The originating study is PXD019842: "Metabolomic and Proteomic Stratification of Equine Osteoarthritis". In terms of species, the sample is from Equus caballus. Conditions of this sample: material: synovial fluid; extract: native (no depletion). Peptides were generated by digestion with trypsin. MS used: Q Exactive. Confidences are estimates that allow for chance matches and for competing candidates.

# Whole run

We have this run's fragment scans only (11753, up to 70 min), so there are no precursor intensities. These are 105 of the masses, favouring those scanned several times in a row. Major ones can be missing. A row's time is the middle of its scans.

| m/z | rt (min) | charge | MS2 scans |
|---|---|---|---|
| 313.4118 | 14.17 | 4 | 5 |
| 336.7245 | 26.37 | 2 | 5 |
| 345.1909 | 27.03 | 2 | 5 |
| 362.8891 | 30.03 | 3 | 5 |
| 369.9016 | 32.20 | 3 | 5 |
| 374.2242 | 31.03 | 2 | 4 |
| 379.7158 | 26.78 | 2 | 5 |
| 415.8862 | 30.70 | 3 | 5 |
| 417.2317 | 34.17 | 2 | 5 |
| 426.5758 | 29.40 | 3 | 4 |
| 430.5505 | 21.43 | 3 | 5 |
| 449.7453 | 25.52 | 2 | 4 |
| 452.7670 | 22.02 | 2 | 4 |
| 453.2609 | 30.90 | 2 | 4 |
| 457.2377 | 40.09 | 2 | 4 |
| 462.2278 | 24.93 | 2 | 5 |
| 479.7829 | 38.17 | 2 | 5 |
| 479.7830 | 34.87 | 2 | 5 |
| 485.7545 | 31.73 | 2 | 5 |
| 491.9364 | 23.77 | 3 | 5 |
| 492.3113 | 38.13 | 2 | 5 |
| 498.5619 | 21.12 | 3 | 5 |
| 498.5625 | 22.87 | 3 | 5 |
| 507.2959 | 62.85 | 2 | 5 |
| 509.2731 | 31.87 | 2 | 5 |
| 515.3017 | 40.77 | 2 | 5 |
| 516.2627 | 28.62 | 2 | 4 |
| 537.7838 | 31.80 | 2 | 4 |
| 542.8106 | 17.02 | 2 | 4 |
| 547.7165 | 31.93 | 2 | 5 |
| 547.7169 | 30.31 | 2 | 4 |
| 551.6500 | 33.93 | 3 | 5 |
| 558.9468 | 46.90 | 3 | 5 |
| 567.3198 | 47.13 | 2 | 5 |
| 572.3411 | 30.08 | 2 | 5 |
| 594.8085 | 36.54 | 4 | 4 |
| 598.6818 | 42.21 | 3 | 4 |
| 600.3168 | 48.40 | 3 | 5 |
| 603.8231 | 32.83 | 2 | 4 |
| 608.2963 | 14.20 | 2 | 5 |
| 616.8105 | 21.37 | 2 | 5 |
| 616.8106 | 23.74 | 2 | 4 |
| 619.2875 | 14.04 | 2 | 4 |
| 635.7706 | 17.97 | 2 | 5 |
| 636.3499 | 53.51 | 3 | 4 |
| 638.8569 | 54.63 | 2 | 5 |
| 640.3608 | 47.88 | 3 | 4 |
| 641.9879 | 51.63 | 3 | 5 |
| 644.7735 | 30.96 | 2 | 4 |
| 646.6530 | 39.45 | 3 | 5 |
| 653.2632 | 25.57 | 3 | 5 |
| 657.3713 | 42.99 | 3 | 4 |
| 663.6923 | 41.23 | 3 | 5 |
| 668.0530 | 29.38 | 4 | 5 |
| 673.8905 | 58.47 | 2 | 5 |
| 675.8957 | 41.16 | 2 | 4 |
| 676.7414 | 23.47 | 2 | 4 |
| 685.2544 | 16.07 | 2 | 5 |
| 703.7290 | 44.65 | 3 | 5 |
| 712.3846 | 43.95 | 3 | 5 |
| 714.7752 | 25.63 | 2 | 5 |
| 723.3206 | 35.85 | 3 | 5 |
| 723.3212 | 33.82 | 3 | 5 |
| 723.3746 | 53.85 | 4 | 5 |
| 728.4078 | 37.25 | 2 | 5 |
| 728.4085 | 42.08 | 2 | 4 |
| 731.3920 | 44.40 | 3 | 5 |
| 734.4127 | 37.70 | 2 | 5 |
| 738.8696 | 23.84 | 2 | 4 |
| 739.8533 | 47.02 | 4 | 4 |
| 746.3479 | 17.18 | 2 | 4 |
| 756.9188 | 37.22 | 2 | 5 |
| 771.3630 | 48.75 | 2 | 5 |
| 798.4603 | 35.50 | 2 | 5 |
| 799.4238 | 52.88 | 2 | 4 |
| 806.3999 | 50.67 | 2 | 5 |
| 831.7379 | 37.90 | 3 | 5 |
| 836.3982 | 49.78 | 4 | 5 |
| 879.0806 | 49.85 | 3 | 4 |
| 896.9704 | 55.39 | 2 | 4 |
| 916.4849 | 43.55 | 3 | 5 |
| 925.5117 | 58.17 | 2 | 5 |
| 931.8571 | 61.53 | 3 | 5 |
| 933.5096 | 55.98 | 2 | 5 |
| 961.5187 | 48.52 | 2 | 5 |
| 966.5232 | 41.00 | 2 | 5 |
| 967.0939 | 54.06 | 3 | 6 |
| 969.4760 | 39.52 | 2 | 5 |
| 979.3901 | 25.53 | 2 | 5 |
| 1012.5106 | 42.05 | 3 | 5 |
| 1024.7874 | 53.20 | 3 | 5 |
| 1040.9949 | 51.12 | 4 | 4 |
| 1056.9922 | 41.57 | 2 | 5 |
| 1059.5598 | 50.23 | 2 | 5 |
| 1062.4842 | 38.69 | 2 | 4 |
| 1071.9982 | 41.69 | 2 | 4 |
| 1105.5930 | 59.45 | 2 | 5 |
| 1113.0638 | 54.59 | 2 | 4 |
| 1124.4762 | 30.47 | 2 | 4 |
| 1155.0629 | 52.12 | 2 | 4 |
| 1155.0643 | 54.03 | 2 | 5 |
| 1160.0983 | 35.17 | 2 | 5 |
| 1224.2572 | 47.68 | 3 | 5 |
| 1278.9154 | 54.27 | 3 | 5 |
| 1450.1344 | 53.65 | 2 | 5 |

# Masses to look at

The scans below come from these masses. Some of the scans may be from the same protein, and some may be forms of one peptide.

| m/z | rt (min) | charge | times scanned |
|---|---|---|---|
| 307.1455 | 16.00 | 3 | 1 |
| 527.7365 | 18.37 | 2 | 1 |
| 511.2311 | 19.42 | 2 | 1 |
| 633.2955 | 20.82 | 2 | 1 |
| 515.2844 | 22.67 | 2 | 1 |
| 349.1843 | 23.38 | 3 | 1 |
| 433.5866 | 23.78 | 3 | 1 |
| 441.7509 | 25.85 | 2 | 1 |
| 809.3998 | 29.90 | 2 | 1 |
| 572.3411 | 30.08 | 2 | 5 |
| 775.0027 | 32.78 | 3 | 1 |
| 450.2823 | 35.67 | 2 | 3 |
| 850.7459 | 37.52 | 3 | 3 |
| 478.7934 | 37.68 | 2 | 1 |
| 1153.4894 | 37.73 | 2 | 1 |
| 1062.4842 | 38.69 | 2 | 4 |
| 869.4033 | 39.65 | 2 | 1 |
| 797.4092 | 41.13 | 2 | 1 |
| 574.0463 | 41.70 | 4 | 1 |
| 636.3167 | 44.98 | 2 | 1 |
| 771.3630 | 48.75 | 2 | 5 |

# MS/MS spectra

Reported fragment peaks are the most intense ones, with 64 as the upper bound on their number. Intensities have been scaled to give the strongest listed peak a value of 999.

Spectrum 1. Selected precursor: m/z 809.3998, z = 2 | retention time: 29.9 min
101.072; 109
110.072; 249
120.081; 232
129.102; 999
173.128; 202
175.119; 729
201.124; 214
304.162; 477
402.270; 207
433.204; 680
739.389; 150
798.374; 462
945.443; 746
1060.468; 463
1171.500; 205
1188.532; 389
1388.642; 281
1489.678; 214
Interpreted peaks: 945.443 y7, 175.119 y1, 433.204 y3, 304.162 y2, 1060.468 y8, 798.374 y6, 1188.532 y9, 1388.642 y11, 110.072 imm H, 120.081 imm F, 1489.678 y12, 201.124 int. SL, 1171.500 y9-NH3, 173.128 int. SL-CO, 101.072 imm Q
Interpretation: KTSLQDFHLDEER
Conf.: very high
Close rivals: none close

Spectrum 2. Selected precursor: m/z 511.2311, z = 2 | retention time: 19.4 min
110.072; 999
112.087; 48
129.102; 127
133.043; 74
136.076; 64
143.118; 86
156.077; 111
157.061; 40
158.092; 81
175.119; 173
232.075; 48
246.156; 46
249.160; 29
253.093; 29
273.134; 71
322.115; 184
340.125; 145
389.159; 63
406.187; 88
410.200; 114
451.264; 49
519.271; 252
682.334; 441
Interpreted peaks: 110.072 imm H, 682.334 y5, 519.271 y4, 322.115 b3-H2O, 175.119 y1, 340.125 b3, 410.200 y6 2+, 406.187 y3, 158.092 y1-NH3, 133.043 imm C(cam), 136.076 imm Y, 389.159 y3-NH3, 232.075 int. C[Carbamidomethyl]A, 112.087 imm R-NH3, 246.156 y2, 253.093 int. DH
Interpretation: SDHYIC[Carbamidomethyl]AR
Conf.: very high
Close rivals: none close

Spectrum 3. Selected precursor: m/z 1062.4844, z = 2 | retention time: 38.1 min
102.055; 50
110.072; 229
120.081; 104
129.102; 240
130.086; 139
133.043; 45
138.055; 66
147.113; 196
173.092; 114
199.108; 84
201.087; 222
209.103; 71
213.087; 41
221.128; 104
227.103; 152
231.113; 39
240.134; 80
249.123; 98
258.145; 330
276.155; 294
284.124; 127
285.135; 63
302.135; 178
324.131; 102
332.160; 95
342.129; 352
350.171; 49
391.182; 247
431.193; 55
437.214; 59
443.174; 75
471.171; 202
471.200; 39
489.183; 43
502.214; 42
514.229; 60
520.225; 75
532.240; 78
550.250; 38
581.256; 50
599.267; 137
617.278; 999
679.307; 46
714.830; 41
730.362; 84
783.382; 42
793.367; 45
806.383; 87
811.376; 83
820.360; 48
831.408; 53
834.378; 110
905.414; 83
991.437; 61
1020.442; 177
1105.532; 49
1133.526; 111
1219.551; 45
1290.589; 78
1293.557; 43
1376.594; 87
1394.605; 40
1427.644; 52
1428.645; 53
Interpreted peaks: 617.278 y5, 342.129 int. PED, 258.145 y2-H2O, 276.155 y2, 391.182 y3, 129.102 y1-H2O, 110.072 imm H, 201.087 b2, 471.171 int. PEDE, 147.113 y1, 302.135 b3, 1020.442 b9, 227.103 int. PE, 130.086 y1-NH3, 599.267 y5-H2O, 284.124 b3-H2O, 173.092 a2, 1133.526 b10, 834.378 b7, 120.081 imm F, 221.128 int. TF-CO, 324.131 int. HAD, 249.123 int. TF, 332.160 int. TFT-H2O, 806.383 a7, 1376.594 b12-H2O, 730.362 y6, 199.108 int. PE-CO, 905.414 b8, 1290.589 y11, 532.240 b5-H2O, 520.225 y4, 209.103 int. HA, 285.135 int. FH, 991.437 y8, 437.214 int. HADI, 431.193 b4-H2O, 1428.645 y12 iso1, 831.408 y7, 1427.644 y12, 102.055 imm E, 1105.532 a10, 350.171 int. TFT, 679.307 b6-H2O, 1219.551 y10, 133.043 imm C(cam), 1293.557 b11, 502.214 y4-H2O, 1394.605 b12, 231.113 int. TF-H2O, 471.200 int. FHAD, 550.250 b5
Interpretation: AETFTFHADIC[Carbamidomethyl]TLPEDEK
Conf.: very high
Close rivals: none close

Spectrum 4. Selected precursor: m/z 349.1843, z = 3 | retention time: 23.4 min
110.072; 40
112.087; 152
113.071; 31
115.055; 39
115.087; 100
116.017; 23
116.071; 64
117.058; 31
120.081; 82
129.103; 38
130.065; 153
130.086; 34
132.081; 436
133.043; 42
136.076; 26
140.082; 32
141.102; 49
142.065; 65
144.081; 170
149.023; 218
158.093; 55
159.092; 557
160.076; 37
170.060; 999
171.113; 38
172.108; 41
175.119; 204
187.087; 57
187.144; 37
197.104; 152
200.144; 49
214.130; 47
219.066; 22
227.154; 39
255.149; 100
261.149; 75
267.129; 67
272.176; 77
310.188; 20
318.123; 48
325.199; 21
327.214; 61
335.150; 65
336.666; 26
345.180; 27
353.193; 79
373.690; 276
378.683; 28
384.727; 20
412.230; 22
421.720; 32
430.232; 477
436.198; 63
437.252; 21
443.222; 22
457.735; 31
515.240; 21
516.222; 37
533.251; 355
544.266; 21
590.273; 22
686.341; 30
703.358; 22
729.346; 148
Interpreted peaks: 159.092 imm W, 430.232 y7 2+, 533.251 y4, 373.690 y6 2+, 175.119 y1, 112.087 imm R-NH3, 729.346 y6-NH3, 272.176 a2, 267.129 y4 2+, 335.150 y2, 436.198 y3, 327.214 int. IGR, 158.093 y1-NH3, 318.123 y2-NH3, 133.043 imm C(cam), 516.222 y4-NH3, 421.720 y7-NH3 2+, 345.180 y5 2+, 336.666 y5-NH3 2+, 412.230 int. GRPT, 515.240 y4-H2O
Interpretation: WIGRPTC[Carbamidomethyl]R
Conf.: very high
Close rivals: none close

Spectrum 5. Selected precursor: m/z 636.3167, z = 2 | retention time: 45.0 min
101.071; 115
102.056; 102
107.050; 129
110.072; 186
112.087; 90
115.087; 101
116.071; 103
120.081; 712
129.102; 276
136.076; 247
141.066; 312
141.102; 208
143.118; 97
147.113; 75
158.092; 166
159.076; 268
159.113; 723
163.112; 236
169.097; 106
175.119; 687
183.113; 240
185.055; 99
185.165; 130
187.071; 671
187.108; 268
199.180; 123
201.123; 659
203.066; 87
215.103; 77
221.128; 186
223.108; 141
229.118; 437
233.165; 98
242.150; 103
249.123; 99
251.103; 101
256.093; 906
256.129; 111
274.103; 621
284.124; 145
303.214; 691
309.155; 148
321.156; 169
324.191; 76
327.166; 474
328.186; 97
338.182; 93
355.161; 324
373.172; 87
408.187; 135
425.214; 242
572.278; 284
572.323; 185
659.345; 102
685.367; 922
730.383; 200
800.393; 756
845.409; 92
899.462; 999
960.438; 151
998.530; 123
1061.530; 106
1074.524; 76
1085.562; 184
Interpreted peaks: 899.462 y7, 685.367 y5, 256.093 b3-H2O, 800.393 y6, 159.113 int. SV-CO, 120.081 imm F, 175.119 y1, 187.071 b2, 274.103 b3, 355.161 b4-H2O, 572.278 y4, 187.108 int. SV, 159.076 a2, 136.076 imm Y, 425.214 y3, 1085.562 y9, 321.156 y2-NH3, 158.092 y1-NH3, 223.108 int. SY-CO, 408.187 y3-NH3, 998.530 y8, 169.097 int. SV-H2O, 251.103 int. SY, 185.055 int. DS-H2O, 328.186 int. VDL, 338.182 y2, 112.087 imm R-NH3, 203.066 int. DS, 373.172 b4, 215.103 int. VD
Interpretation: ADSVVDLFSYR
Conf.: very high
Close rivals: none close
Probable second peptide in the scan: EVLLQTFLDDASPGDKR [z=3] - 229.118 b2, 303.214 y2, 659.345 y6, 730.383 y7, 845.409 y8, 960.438 y9

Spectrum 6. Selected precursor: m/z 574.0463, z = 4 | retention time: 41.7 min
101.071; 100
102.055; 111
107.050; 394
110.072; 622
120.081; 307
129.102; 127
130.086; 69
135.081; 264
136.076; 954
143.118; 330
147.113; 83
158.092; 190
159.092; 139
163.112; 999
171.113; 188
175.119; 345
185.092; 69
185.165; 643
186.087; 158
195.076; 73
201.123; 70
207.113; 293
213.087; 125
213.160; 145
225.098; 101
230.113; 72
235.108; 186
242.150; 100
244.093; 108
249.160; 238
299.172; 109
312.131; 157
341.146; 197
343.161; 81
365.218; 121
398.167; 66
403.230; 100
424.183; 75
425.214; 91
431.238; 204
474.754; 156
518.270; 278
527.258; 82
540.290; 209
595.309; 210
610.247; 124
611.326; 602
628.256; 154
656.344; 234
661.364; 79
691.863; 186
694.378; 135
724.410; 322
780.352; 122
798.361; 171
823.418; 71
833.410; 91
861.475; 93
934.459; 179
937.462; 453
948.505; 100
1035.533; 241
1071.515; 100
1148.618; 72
Interpreted peaks: 136.076 imm Y, 110.072 imm H, 611.326 y5, 937.462 b18-NH3 2+, 175.119 y1, 143.118 int. GL-CO, 724.410 y6, 207.113 int. AY-CO, 518.270 y9 2+, 1035.533 y9, 656.344 y11 2+, 540.290 y4, 431.238 y7 2+, 341.146 b3, 158.092 y1-NH3, 171.113 int. GL, 691.863 y12 2+, 235.108 int. AY, 798.361 b8, 312.131 int. SSH, 474.754 y8 2+, 628.256 b6, 213.087 b2, 610.247 b6-H2O, 780.352 b8-H2O, 102.055 imm E, 244.093 int. DQ, 225.098 int. SH, 242.150 int. GLA, 403.230 y3, 101.071 imm Q, 948.505 y8, 861.475 y7, 833.410 b16-NH3 2+, 425.214 int. LSSH, 424.183 b4-H2O, 195.076 b2-H2O, 230.113 int. QT, 1148.618 y10, 201.123 int. LS, 185.092 a2
Interpretation: PDQTEGLGLAYLSSHIAHVER
Conf.: very high
Close rivals: none close

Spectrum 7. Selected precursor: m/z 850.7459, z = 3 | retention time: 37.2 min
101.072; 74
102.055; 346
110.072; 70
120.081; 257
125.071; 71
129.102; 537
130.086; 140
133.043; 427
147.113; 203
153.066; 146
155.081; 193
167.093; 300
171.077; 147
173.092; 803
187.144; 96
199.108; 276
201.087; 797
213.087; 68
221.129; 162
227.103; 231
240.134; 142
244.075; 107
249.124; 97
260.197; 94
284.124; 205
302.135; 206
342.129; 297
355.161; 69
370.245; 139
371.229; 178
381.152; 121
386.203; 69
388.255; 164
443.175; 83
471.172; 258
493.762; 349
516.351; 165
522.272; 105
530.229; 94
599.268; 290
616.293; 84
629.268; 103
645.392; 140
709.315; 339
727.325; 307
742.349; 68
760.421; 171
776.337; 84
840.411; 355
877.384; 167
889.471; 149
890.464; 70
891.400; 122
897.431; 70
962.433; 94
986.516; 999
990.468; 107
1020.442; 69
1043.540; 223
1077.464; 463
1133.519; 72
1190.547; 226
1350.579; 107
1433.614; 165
Compared with scan 3, this peptide measures about 426.26 Da heavier. Recurring here: that scan's b2, b3 and y1.
Interpreted peaks: 986.516 y8, 173.092 a2, 201.087 b2, 129.102 y1-H2O, 1077.464 b9, 133.043 imm C(cam), 493.762 y8 2+, 102.055 imm E, 727.325 int. PEDEKQ, 342.129 int. PED, 599.268 int. PEDEK, 199.108 int. PE-CO, 471.172 int. PEDE, 120.081 imm F, 227.103 int. PE, 1190.547 b10, 302.135 b3, 284.124 b3-H2O, 147.113 y1, 371.229 y3-NH3, 760.421 y6, 516.351 y4, 1433.614 b12-H2O, 388.255 y3, 221.129 int. TF-CO, 889.471 y7, 645.392 y5, 130.086 y1-NH3, 370.245 y3-H2O, 891.400 b7, 381.152 int. H[Carbamidomethyl]AD, 1350.579 b11, 249.124 int. TF, 962.433 b8, 260.197 y2, 530.229 b9-H2O 2+, 101.072 imm Q, 110.072 imm H, 386.203 int. EKQ
Interpretation: AETFTFH[Carbamidomethyl]ADIC[Carbamidomethyl]TLPEDEKQIK
Conf.: moderate
Close rivals: none close

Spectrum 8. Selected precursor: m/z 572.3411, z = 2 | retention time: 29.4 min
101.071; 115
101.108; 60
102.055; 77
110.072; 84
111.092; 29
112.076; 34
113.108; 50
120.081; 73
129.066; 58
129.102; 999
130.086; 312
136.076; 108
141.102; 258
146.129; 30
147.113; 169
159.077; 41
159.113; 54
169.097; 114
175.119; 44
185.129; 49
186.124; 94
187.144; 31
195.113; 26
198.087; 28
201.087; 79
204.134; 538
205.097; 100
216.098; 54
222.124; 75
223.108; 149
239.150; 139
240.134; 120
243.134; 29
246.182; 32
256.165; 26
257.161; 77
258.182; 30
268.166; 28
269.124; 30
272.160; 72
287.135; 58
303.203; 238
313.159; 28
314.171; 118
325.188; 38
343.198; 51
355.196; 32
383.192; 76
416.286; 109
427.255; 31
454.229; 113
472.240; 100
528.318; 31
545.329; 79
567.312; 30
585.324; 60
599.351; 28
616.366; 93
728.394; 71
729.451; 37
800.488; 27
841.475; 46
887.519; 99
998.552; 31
Interpreted peaks: no assignments
Interpretation: no reliable match

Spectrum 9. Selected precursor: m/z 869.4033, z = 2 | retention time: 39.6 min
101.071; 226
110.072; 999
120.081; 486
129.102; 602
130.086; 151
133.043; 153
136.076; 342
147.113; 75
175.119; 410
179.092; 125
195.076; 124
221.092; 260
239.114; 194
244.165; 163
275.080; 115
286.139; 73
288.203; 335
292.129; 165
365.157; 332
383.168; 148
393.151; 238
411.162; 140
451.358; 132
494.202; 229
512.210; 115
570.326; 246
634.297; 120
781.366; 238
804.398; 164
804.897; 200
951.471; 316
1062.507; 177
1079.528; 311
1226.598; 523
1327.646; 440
Interpreted peaks: 110.072 imm H, 1226.598 y10, 120.081 imm F, 1327.646 y11, 175.119 y1, 288.203 y2, 951.471 y8, 1079.528 y9, 781.366 y6, 393.151 b4-H2O, 494.202 b5-H2O, 101.071 imm Q, 239.114 int. HT, 1062.507 y9-NH3, 133.043 imm C(cam), 383.168 a4, 411.162 b4, 634.297 y5, 512.210 b5
Interpretation: EGSHTFQGLFGC[Carbamidomethyl]ELR
Conf.: very high
Close rivals: none close

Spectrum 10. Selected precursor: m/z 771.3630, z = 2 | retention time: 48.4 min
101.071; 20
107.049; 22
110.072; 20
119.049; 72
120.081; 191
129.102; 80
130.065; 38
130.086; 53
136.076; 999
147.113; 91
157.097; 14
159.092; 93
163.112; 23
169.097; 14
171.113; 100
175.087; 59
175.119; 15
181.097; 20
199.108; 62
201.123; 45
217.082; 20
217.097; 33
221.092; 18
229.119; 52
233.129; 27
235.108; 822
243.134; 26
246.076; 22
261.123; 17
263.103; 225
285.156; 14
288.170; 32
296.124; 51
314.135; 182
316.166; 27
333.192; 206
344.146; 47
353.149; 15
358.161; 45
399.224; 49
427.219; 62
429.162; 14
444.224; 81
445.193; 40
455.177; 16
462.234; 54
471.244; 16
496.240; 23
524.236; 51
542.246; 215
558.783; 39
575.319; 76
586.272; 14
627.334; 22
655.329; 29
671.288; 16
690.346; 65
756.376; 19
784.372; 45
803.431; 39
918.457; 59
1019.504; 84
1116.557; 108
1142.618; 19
Interpreted peaks: 136.076 imm Y, 235.108 a2, 263.103 b2, 542.246 int. PTDID, 333.192 y2, 120.081 imm F, 314.135 int. PTD, 1116.557 y9, 171.113 int. PT-CO, 159.092 imm W, 147.113 y1, 1019.504 y8, 444.224 y3-H2O, 129.102 y1-H2O, 575.319 y4, 690.346 y5, 199.108 int. PT, 427.219 int. PTDI, 918.457 y7, 462.234 y3, 130.086 y1-NH3, 229.119 int. DI, 296.124 int. PTD-H2O, 344.146 int. DID, 358.161 int. DIE, 201.123 int. DI-CO, 445.193 int. TDID, 558.783 y9 2+, 803.431 y6, 655.329 int. PTDIDI, 316.166 y2-NH3, 233.129 int. YP-CO, 243.134 int. IE, 217.082 int. TD, 181.097 int. PT-H2O, 261.123 int. YP, 471.244 int. IDIE
Interpretation: DFYPTDIDIEWK
Conf.: very high
Close rivals: none close

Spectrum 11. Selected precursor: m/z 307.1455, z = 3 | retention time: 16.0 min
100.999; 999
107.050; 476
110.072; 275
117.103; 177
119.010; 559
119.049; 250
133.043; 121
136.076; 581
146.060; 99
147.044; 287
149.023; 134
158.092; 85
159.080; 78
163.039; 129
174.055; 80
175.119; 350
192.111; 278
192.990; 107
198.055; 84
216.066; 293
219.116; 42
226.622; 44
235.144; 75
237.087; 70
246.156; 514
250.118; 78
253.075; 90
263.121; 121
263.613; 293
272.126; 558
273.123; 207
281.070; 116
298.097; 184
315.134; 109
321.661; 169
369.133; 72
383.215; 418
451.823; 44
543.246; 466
Interpreted peaks: 136.076 imm Y, 272.126 y4 2+, 246.156 y2, 543.246 y4, 383.215 y3, 175.119 y1, 263.613 y4-NH3 2+, 192.111 y3 2+, 110.072 imm H, 298.097 int. C[Carbamidomethyl]H, 321.661 y5 2+, 133.043 imm C(cam), 158.092 y1-NH3, 250.118 a2, 369.133 int. C[Carbamidomethyl]HA
Interpretation: NYVC[Carbamidomethyl]HAR
Conf.: very high
Close rivals: none close

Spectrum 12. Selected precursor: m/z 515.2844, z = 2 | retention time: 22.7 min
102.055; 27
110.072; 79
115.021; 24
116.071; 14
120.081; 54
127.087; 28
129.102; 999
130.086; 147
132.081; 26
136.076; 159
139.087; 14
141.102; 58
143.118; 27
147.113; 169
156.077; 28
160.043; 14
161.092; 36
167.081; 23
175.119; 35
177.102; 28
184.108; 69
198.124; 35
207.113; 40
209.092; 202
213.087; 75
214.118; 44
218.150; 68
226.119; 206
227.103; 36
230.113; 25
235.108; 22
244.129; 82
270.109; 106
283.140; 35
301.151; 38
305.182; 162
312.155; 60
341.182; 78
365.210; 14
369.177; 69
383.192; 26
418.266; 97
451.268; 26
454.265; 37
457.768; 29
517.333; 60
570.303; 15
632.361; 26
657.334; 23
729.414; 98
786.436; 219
Interpreted peaks: 129.102 y1-H2O, 786.436 y8, 226.119 b2-H2O, 147.113 y1, 305.182 y3, 130.086 y1-NH3, 270.109 int. GPD, 729.414 y7, 418.266 y4, 244.129 b2, 369.177 int. GPDV, 218.150 y2, 517.333 y5, 312.155 int. PDV, 301.151 b3, 227.103 b2-NH3, 283.140 b3-H2O, 457.768 y9 2+, 632.361 y6, 365.210 y7 2+
Interpretation: DKGPDVLSAK
Conf.: very high
Close rivals: none close

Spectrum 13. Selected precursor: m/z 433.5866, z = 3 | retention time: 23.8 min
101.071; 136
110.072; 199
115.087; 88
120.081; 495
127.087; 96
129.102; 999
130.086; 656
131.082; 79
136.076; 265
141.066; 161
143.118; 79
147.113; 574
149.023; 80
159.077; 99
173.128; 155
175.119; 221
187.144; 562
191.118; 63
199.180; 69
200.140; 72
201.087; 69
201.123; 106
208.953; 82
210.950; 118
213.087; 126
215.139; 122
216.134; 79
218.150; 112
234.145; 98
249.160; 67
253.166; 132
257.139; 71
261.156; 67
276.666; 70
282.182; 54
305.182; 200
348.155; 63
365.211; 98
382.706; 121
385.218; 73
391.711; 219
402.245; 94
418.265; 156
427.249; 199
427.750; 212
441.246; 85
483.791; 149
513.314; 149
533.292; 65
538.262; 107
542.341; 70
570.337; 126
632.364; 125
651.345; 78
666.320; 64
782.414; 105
Relative to scan 12, this peptide measures about 269.18 Da heavier. Shared peaks include that scan's y1, y2, y3, y4, y6 and y7 2+. Moved by the same mass: scan 12's b2 to 513.314 (b4 here), b3 to 570.337 (b5 here).
Interpreted peaks: 129.102 y1-H2O, 130.086 y1-NH3, 147.113 y1, 391.711 b7 2+, 305.182 y3, 418.265 y4, 513.314 b4, 253.166 b2-NH3, 570.337 b5, 632.364 y6, 382.706 b7-H2O 2+, 218.150 y2, 201.123 y2-NH3, 782.414 b7, 365.211 y7 2+, 127.087 b2-NH3 2+, 441.246 b8 2+, 385.218 b3, 200.140 y2-H2O, 276.666 b5-H2O 2+, 542.341 a5
Interpretation: LRDKGPDVLSAK
Conf.: very high
Close rivals: none close

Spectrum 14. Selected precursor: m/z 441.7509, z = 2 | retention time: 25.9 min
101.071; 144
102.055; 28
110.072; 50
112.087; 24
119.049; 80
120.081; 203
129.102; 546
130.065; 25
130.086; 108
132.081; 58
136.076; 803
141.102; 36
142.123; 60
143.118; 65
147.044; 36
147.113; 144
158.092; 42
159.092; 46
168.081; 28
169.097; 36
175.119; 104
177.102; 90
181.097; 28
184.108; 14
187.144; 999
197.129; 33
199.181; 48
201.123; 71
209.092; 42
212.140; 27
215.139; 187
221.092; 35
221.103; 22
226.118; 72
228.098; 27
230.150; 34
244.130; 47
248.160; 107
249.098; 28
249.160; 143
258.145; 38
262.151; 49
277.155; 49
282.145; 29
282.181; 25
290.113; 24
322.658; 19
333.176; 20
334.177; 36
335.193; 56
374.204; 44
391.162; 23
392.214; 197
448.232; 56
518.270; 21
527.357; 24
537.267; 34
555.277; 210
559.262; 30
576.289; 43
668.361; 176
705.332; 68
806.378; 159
Interpreted peaks: 187.144 a2, 136.076 imm Y, 129.102 y1-H2O, 555.277 y5, 392.214 y4, 215.139 b2, 668.361 y6, 147.113 y1, 130.086 y1-NH3, 248.160 y2, 335.193 y3, 374.204 y4-H2O, 334.177 int. IYG, 221.092 int. YG, 537.267 y5-H2O, 230.150 y2-H2O, 197.129 b2-H2O
Interpretation: TLIYGSTK
Conf.: very high
Close rivals: none close
Probable second peptide in the scan: YLDKTEQWSR [z=3] - 175.119 y1, 262.151 y2, 277.155 b2, 448.232 y3, 576.289 y4, 705.332 y5, 806.378 y6

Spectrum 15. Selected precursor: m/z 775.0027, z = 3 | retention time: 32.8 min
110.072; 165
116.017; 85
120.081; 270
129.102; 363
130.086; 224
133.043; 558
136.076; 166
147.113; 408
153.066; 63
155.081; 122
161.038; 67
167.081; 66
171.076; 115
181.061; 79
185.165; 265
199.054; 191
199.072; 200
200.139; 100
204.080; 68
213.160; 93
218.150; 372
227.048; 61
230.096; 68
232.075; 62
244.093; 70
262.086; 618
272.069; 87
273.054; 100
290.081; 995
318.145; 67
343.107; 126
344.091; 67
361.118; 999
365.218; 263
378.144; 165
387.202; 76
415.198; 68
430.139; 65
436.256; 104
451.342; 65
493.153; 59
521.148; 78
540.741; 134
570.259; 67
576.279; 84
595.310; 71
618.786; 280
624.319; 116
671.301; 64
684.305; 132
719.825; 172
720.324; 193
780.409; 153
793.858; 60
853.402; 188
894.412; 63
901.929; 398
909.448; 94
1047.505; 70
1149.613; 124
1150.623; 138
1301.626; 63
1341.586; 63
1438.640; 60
Interpreted peaks: 361.118 b3, 290.081 b2, 262.086 a2, 133.043 a1, 147.113 y1, 901.929 y18 2+, 218.150 y2, 129.102 y1-H2O, 120.081 imm F, 365.218 y3, 130.086 y1-NH3, 853.402 y17 2+, 136.076 imm Y, 110.072 imm H, 780.409 y8, 343.107 b3-H2O, 155.081 int. PG, 624.319 y6, 436.256 y4, 200.139 y2-H2O, 909.448 y9, 272.069 b2-H2O, 521.148 b4, 204.080 int. AC[Carbamidomethyl]-CO, 415.198 int. PPGY, 318.145 int. PGY, 1301.626 y13, 232.075 int. AC[Carbamidomethyl], 493.153 a4
Interpretation: C[Carbamidomethyl]EAC[Carbamidomethyl]PPGYSGPTHEGVGMAFAK
Conf.: very high
Close rivals: none close

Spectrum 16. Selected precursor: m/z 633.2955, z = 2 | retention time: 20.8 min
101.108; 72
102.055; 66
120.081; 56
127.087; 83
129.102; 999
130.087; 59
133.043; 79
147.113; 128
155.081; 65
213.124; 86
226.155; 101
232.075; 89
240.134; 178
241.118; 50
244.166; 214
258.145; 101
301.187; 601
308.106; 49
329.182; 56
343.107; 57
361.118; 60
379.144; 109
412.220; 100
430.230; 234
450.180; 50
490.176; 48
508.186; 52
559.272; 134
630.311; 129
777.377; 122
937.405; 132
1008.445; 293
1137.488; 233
Interpreted peaks: 129.102 y1-H2O, 301.187 y3, 1008.445 y9, 430.230 y4, 1137.488 y10, 244.166 y2, 240.134 b2-H2O, 559.272 y5, 937.405 y8, 630.311 y6, 147.113 y1, 777.377 y7, 379.144 int. AC[Carbamidomethyl]F, 258.145 b2, 226.155 y2-H2O, 412.220 y4-H2O, 232.075 int. AC[Carbamidomethyl], 127.087 int. GP-CO, 133.043 imm C(cam), 101.108 a1, 102.055 imm E, 155.081 int. GP, 361.118 int. EAC[Carbamidomethyl], 130.087 y1-NH3, 343.107 int. EAC[Carbamidomethyl]-H2O, 120.081 imm F, 329.182 b3, 508.186 int. EAC[Carbamidomethyl]F, 241.118 b2-NH3, 450.180 int. AC[Carbamidomethyl]FA, 308.106 int. C[Carbamidomethyl]F
Interpretation: KEAC[Carbamidomethyl]FAEEGPK
Conf.: very high
Close rivals: none close

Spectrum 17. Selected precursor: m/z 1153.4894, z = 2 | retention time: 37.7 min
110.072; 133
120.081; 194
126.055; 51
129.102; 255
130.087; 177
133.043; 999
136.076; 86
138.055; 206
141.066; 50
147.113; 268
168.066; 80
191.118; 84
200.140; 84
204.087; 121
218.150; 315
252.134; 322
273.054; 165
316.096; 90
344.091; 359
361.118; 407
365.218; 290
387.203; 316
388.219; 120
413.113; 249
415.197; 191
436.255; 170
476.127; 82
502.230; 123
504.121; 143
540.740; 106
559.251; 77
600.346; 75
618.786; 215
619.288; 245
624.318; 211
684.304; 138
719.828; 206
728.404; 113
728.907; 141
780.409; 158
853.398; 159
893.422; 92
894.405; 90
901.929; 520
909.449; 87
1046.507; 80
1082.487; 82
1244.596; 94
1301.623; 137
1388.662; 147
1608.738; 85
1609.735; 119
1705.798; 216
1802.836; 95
Relative to scan 15, this peptide measures about 17.02 Da lighter. Shared peaks include that scan's y3, y4, y6, y8, y9, y13, y17 2+ and y18 2+. Moved by the same mass: scan 15's b2 to 273.054, b3 to 344.091, b4 to 504.121.
Interpreted peaks: 133.043 imm C(cam), 901.929 y18 2+, 361.118 int. EAC[Carbamidomethyl], 344.091 b3, 252.134 int. PPG, 218.150 y2, 365.218 y3, 147.113 y1, 129.102 y1-H2O, 1705.798 y17, 624.318 y6, 120.081 imm F, 415.197 int. PPGY, 130.087 y1-NH3, 436.255 y4, 273.054 b2, 853.398 y17 2+, 780.409 y8, 1388.662 y14, 504.121 b4, 1301.623 y13, 110.072 imm H, 502.230 int. PPGYS, 1609.735 y16 iso1, 1802.836 y18, 1244.596 y12, 893.422 y18-NH3 2+, 316.096 a3, 909.449 y9, 136.076 imm Y, 1608.738 y16, 200.140 y2-H2O, 476.127 a4, 1046.507 y10, 559.251 int. PPGYSG
Interpretation: C[Pyro-carbamidomethyl]EAC[Carbamidomethyl]PPGYSGPTHEGVGMAFAK
Conf.: moderate
Close rivals: none close

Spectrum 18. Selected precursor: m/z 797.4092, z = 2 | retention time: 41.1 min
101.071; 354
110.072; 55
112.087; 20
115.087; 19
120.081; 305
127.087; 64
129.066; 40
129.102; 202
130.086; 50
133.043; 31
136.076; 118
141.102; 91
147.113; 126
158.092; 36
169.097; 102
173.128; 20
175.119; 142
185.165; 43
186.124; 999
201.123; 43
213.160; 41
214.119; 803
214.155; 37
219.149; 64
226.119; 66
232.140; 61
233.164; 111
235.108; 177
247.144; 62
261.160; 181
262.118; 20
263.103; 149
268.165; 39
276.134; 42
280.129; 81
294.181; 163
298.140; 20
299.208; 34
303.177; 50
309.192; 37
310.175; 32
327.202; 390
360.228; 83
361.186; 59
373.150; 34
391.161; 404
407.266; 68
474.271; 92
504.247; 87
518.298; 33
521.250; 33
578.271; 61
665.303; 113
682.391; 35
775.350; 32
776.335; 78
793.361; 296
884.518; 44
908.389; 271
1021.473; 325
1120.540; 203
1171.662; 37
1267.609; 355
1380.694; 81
Interpreted peaks: 186.124 a2, 214.119 b2, 327.202 b3, 1267.609 y12, 101.071 imm Q, 1021.473 y10, 120.081 imm F, 793.361 y8, 908.389 y9, 1120.540 y11, 261.160 int. IF, 175.119 y1, 665.303 y7, 233.164 int. IF-CO, 474.271 b4, 360.228 int. VIF, 1380.694 y13, 776.335 y8-NH3, 219.149 int. FV-CO, 247.144 int. FV, 232.140 y2, 578.271 y6, 303.177 y3, 185.165 int. VI-CO, 213.160 int. VI, 129.066 int. AG, 309.192 b3-H2O, 158.092 y1-NH3, 299.208 a3, 521.250 y5, 775.350 y8-H2O, 310.175 b3-NH3, 112.087 imm R-NH3
Interpretation: NVIFVIDQSGSMAGR
Conf.: very high
Close rivals: none close

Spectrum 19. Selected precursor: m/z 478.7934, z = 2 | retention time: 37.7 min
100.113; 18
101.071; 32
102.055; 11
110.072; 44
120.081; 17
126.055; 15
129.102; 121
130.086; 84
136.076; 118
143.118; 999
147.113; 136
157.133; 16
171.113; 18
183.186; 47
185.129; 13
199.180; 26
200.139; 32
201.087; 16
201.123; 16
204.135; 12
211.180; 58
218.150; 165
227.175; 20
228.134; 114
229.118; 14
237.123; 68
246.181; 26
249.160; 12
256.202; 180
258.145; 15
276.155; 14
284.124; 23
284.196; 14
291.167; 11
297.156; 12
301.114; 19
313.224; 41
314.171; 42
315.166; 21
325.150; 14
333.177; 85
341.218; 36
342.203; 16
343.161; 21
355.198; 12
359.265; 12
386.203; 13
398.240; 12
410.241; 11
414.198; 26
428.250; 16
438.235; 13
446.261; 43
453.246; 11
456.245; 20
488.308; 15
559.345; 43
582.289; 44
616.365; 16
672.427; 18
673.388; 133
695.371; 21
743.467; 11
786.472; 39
Interpreted peaks: 143.118 a1, 256.202 a2, 218.150 y2, 147.113 y1, 673.388 y7, 129.102 y1-H2O, 228.134 int. IGG, 333.177 y3, 130.086 y1-NH3, 446.261 y4, 559.345 y5, 313.224 a3, 786.472 y8, 341.218 b3, 200.139 y2-H2O, 199.180 int. LL-CO, 315.166 y3-H2O, 227.175 int. LL, 171.113 b1, 201.123 y2-NH3, 428.250 y4-H2O, 616.365 y6, 342.203 int. LLD, 229.118 int. LD, 284.196 b2, 398.240 b4
Interpretation: [Carbamidomethyl]-IIGGLLDAK
Conf.: high
Close rivals: none close

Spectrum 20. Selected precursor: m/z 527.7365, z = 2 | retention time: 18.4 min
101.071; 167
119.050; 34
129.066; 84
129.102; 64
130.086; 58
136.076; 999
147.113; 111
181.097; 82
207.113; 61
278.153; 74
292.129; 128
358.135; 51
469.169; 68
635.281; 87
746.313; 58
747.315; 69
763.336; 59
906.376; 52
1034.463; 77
Interpreted peaks: 136.076 imm Y, 101.071 a2, 292.129 b3, 147.113 y1, 635.281 y5, 129.066 b2, 278.153 y2, 129.102 y1-H2O, 763.336 y6, 746.313 y6-NH3, 130.086 y1-NH3, 358.135 int. NNE
Interpretation: GAYQNNEMK
Conf.: very high
Close rivals: none close

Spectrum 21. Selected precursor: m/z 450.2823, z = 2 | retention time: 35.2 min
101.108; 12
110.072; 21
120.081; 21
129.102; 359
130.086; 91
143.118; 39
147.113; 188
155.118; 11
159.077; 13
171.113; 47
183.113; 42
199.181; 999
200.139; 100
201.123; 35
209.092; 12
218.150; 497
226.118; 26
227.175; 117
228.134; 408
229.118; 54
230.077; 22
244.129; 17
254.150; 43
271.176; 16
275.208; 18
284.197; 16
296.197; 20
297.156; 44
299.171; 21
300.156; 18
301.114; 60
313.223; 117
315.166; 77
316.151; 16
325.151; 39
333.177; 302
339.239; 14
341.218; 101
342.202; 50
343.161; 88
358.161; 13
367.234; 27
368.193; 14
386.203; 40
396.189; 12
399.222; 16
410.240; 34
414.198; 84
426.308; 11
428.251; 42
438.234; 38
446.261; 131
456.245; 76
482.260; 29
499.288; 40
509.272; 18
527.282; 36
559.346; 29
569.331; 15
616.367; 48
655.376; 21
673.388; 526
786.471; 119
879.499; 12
Against scan 19, this peptide measures about 57.02 Da lighter. The peaks in common include scan 19's y1, y2, y3, y4, y5, y6, y7 and y8. Shifted by that mass: that scan's b2 to 227.175, b3 to 284.197, b4 to 341.218.
Interpreted peaks: 199.181 a2, 673.388 y7, 218.150 y2, 228.134 int. IGG, 129.102 y1-H2O, 333.177 y3, 147.113 y1, 446.261 y4, 786.471 y8, 313.223 a4, 227.175 b2, 341.218 b4, 200.139 y2-H2O, 130.086 y1-NH3, 315.166 y3-H2O, 229.118 int. LD, 342.202 int. LLD, 616.367 y6, 171.113 int. IG, 428.251 y4-H2O, 143.118 int. IG-CO, 201.123 y2-NH3, 559.346 y5, 655.376 y7-H2O, 300.156 int. LDA, 316.151 y3-NH3, 284.197 b3, 399.222 int. GLLD, 101.108 imm K
Interpretation: IIGGLLDAK
Conf.: very high
Close rivals: none close

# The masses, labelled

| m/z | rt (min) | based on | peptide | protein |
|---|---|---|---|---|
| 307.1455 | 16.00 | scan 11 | NYVC[Carbamidomethyl]HAR | IL1RAP |
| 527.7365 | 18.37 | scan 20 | GAYQNNEMK | APOB |
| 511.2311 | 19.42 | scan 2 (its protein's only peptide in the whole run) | SDHYIC[Carbamidomethyl]AR | DEFB1 (rests on one peptide) |
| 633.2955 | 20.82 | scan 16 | KEAC[Carbamidomethyl]FAEEGPK | ALB |
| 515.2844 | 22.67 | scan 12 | DKGPDVLSAK | ITIH4 |
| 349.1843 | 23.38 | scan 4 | WIGRPTC[Carbamidomethyl]R | CFH |
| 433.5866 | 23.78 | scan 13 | LRDKGPDVLSAK | ITIH4 |
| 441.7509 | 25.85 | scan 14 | TLIYGSTK | a variant or close relative of IGL |
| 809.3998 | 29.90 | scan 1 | KTSLQDFHLDEER | SERPINF1 |
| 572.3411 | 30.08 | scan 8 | not assigned | - |
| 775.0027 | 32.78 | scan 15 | C[Carbamidomethyl]EAC[Carbamidomethyl]PPGYSGPTHEGVGMAFAK | COMP |
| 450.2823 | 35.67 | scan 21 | IIGGLLDAK | Haptoglobin (F6XWM5) |
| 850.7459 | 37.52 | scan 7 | AETFTFH[Carbamidomethyl]ADIC[Carbamidomethyl]TLPEDEKQIK (uncertain) | ALB, if the peptide is right |
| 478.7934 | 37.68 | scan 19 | [Carbamidomethyl]-IIGGLLDAK | Haptoglobin (F6XWM5) |
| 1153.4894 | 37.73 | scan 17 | C[Pyro-carbamidomethyl]EAC[Carbamidomethyl]PPGYSGPTHEGVGMAFAK (uncertain) | COMP, if the peptide is right |
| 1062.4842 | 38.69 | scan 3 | AETFTFHADIC[Carbamidomethyl]TLPEDEK | ALB |
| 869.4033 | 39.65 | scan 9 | EGSHTFQGLFGC[Carbamidomethyl]ELR | AZGP1 |
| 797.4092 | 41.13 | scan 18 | NVIFVIDQSGSMAGR | ITIH4 |
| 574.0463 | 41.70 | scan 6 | PDQTEGLGLAYLSSHIAHVER | GSN |
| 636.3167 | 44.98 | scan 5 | ADSVVDLFSYR | APOB |
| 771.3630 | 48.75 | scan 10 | DFYPTDIDIEWK | IGHM |

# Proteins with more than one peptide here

- Scans 3 and 16: 2 peptides of Albumin (ALB, P35747). These scans cover residues 527-544 and 587-597 of its 607 residues. Scan 7 may belong here too.
- Scans 5 and 20: 2 peptides of Apolipoprotein B (APOB, A0A3Q2HRX3). These scans cover residues 1388-1398 and 1823-1831 of its 4562 residues.
- Scans 12, 13 and 18: 3 peptides of Inter-alpha-trypsin inhibitor heavy chain 4 (ITIH4, A0A3Q2H3F6). These scans cover residues 350-364 and 573-584 of its 984 residues.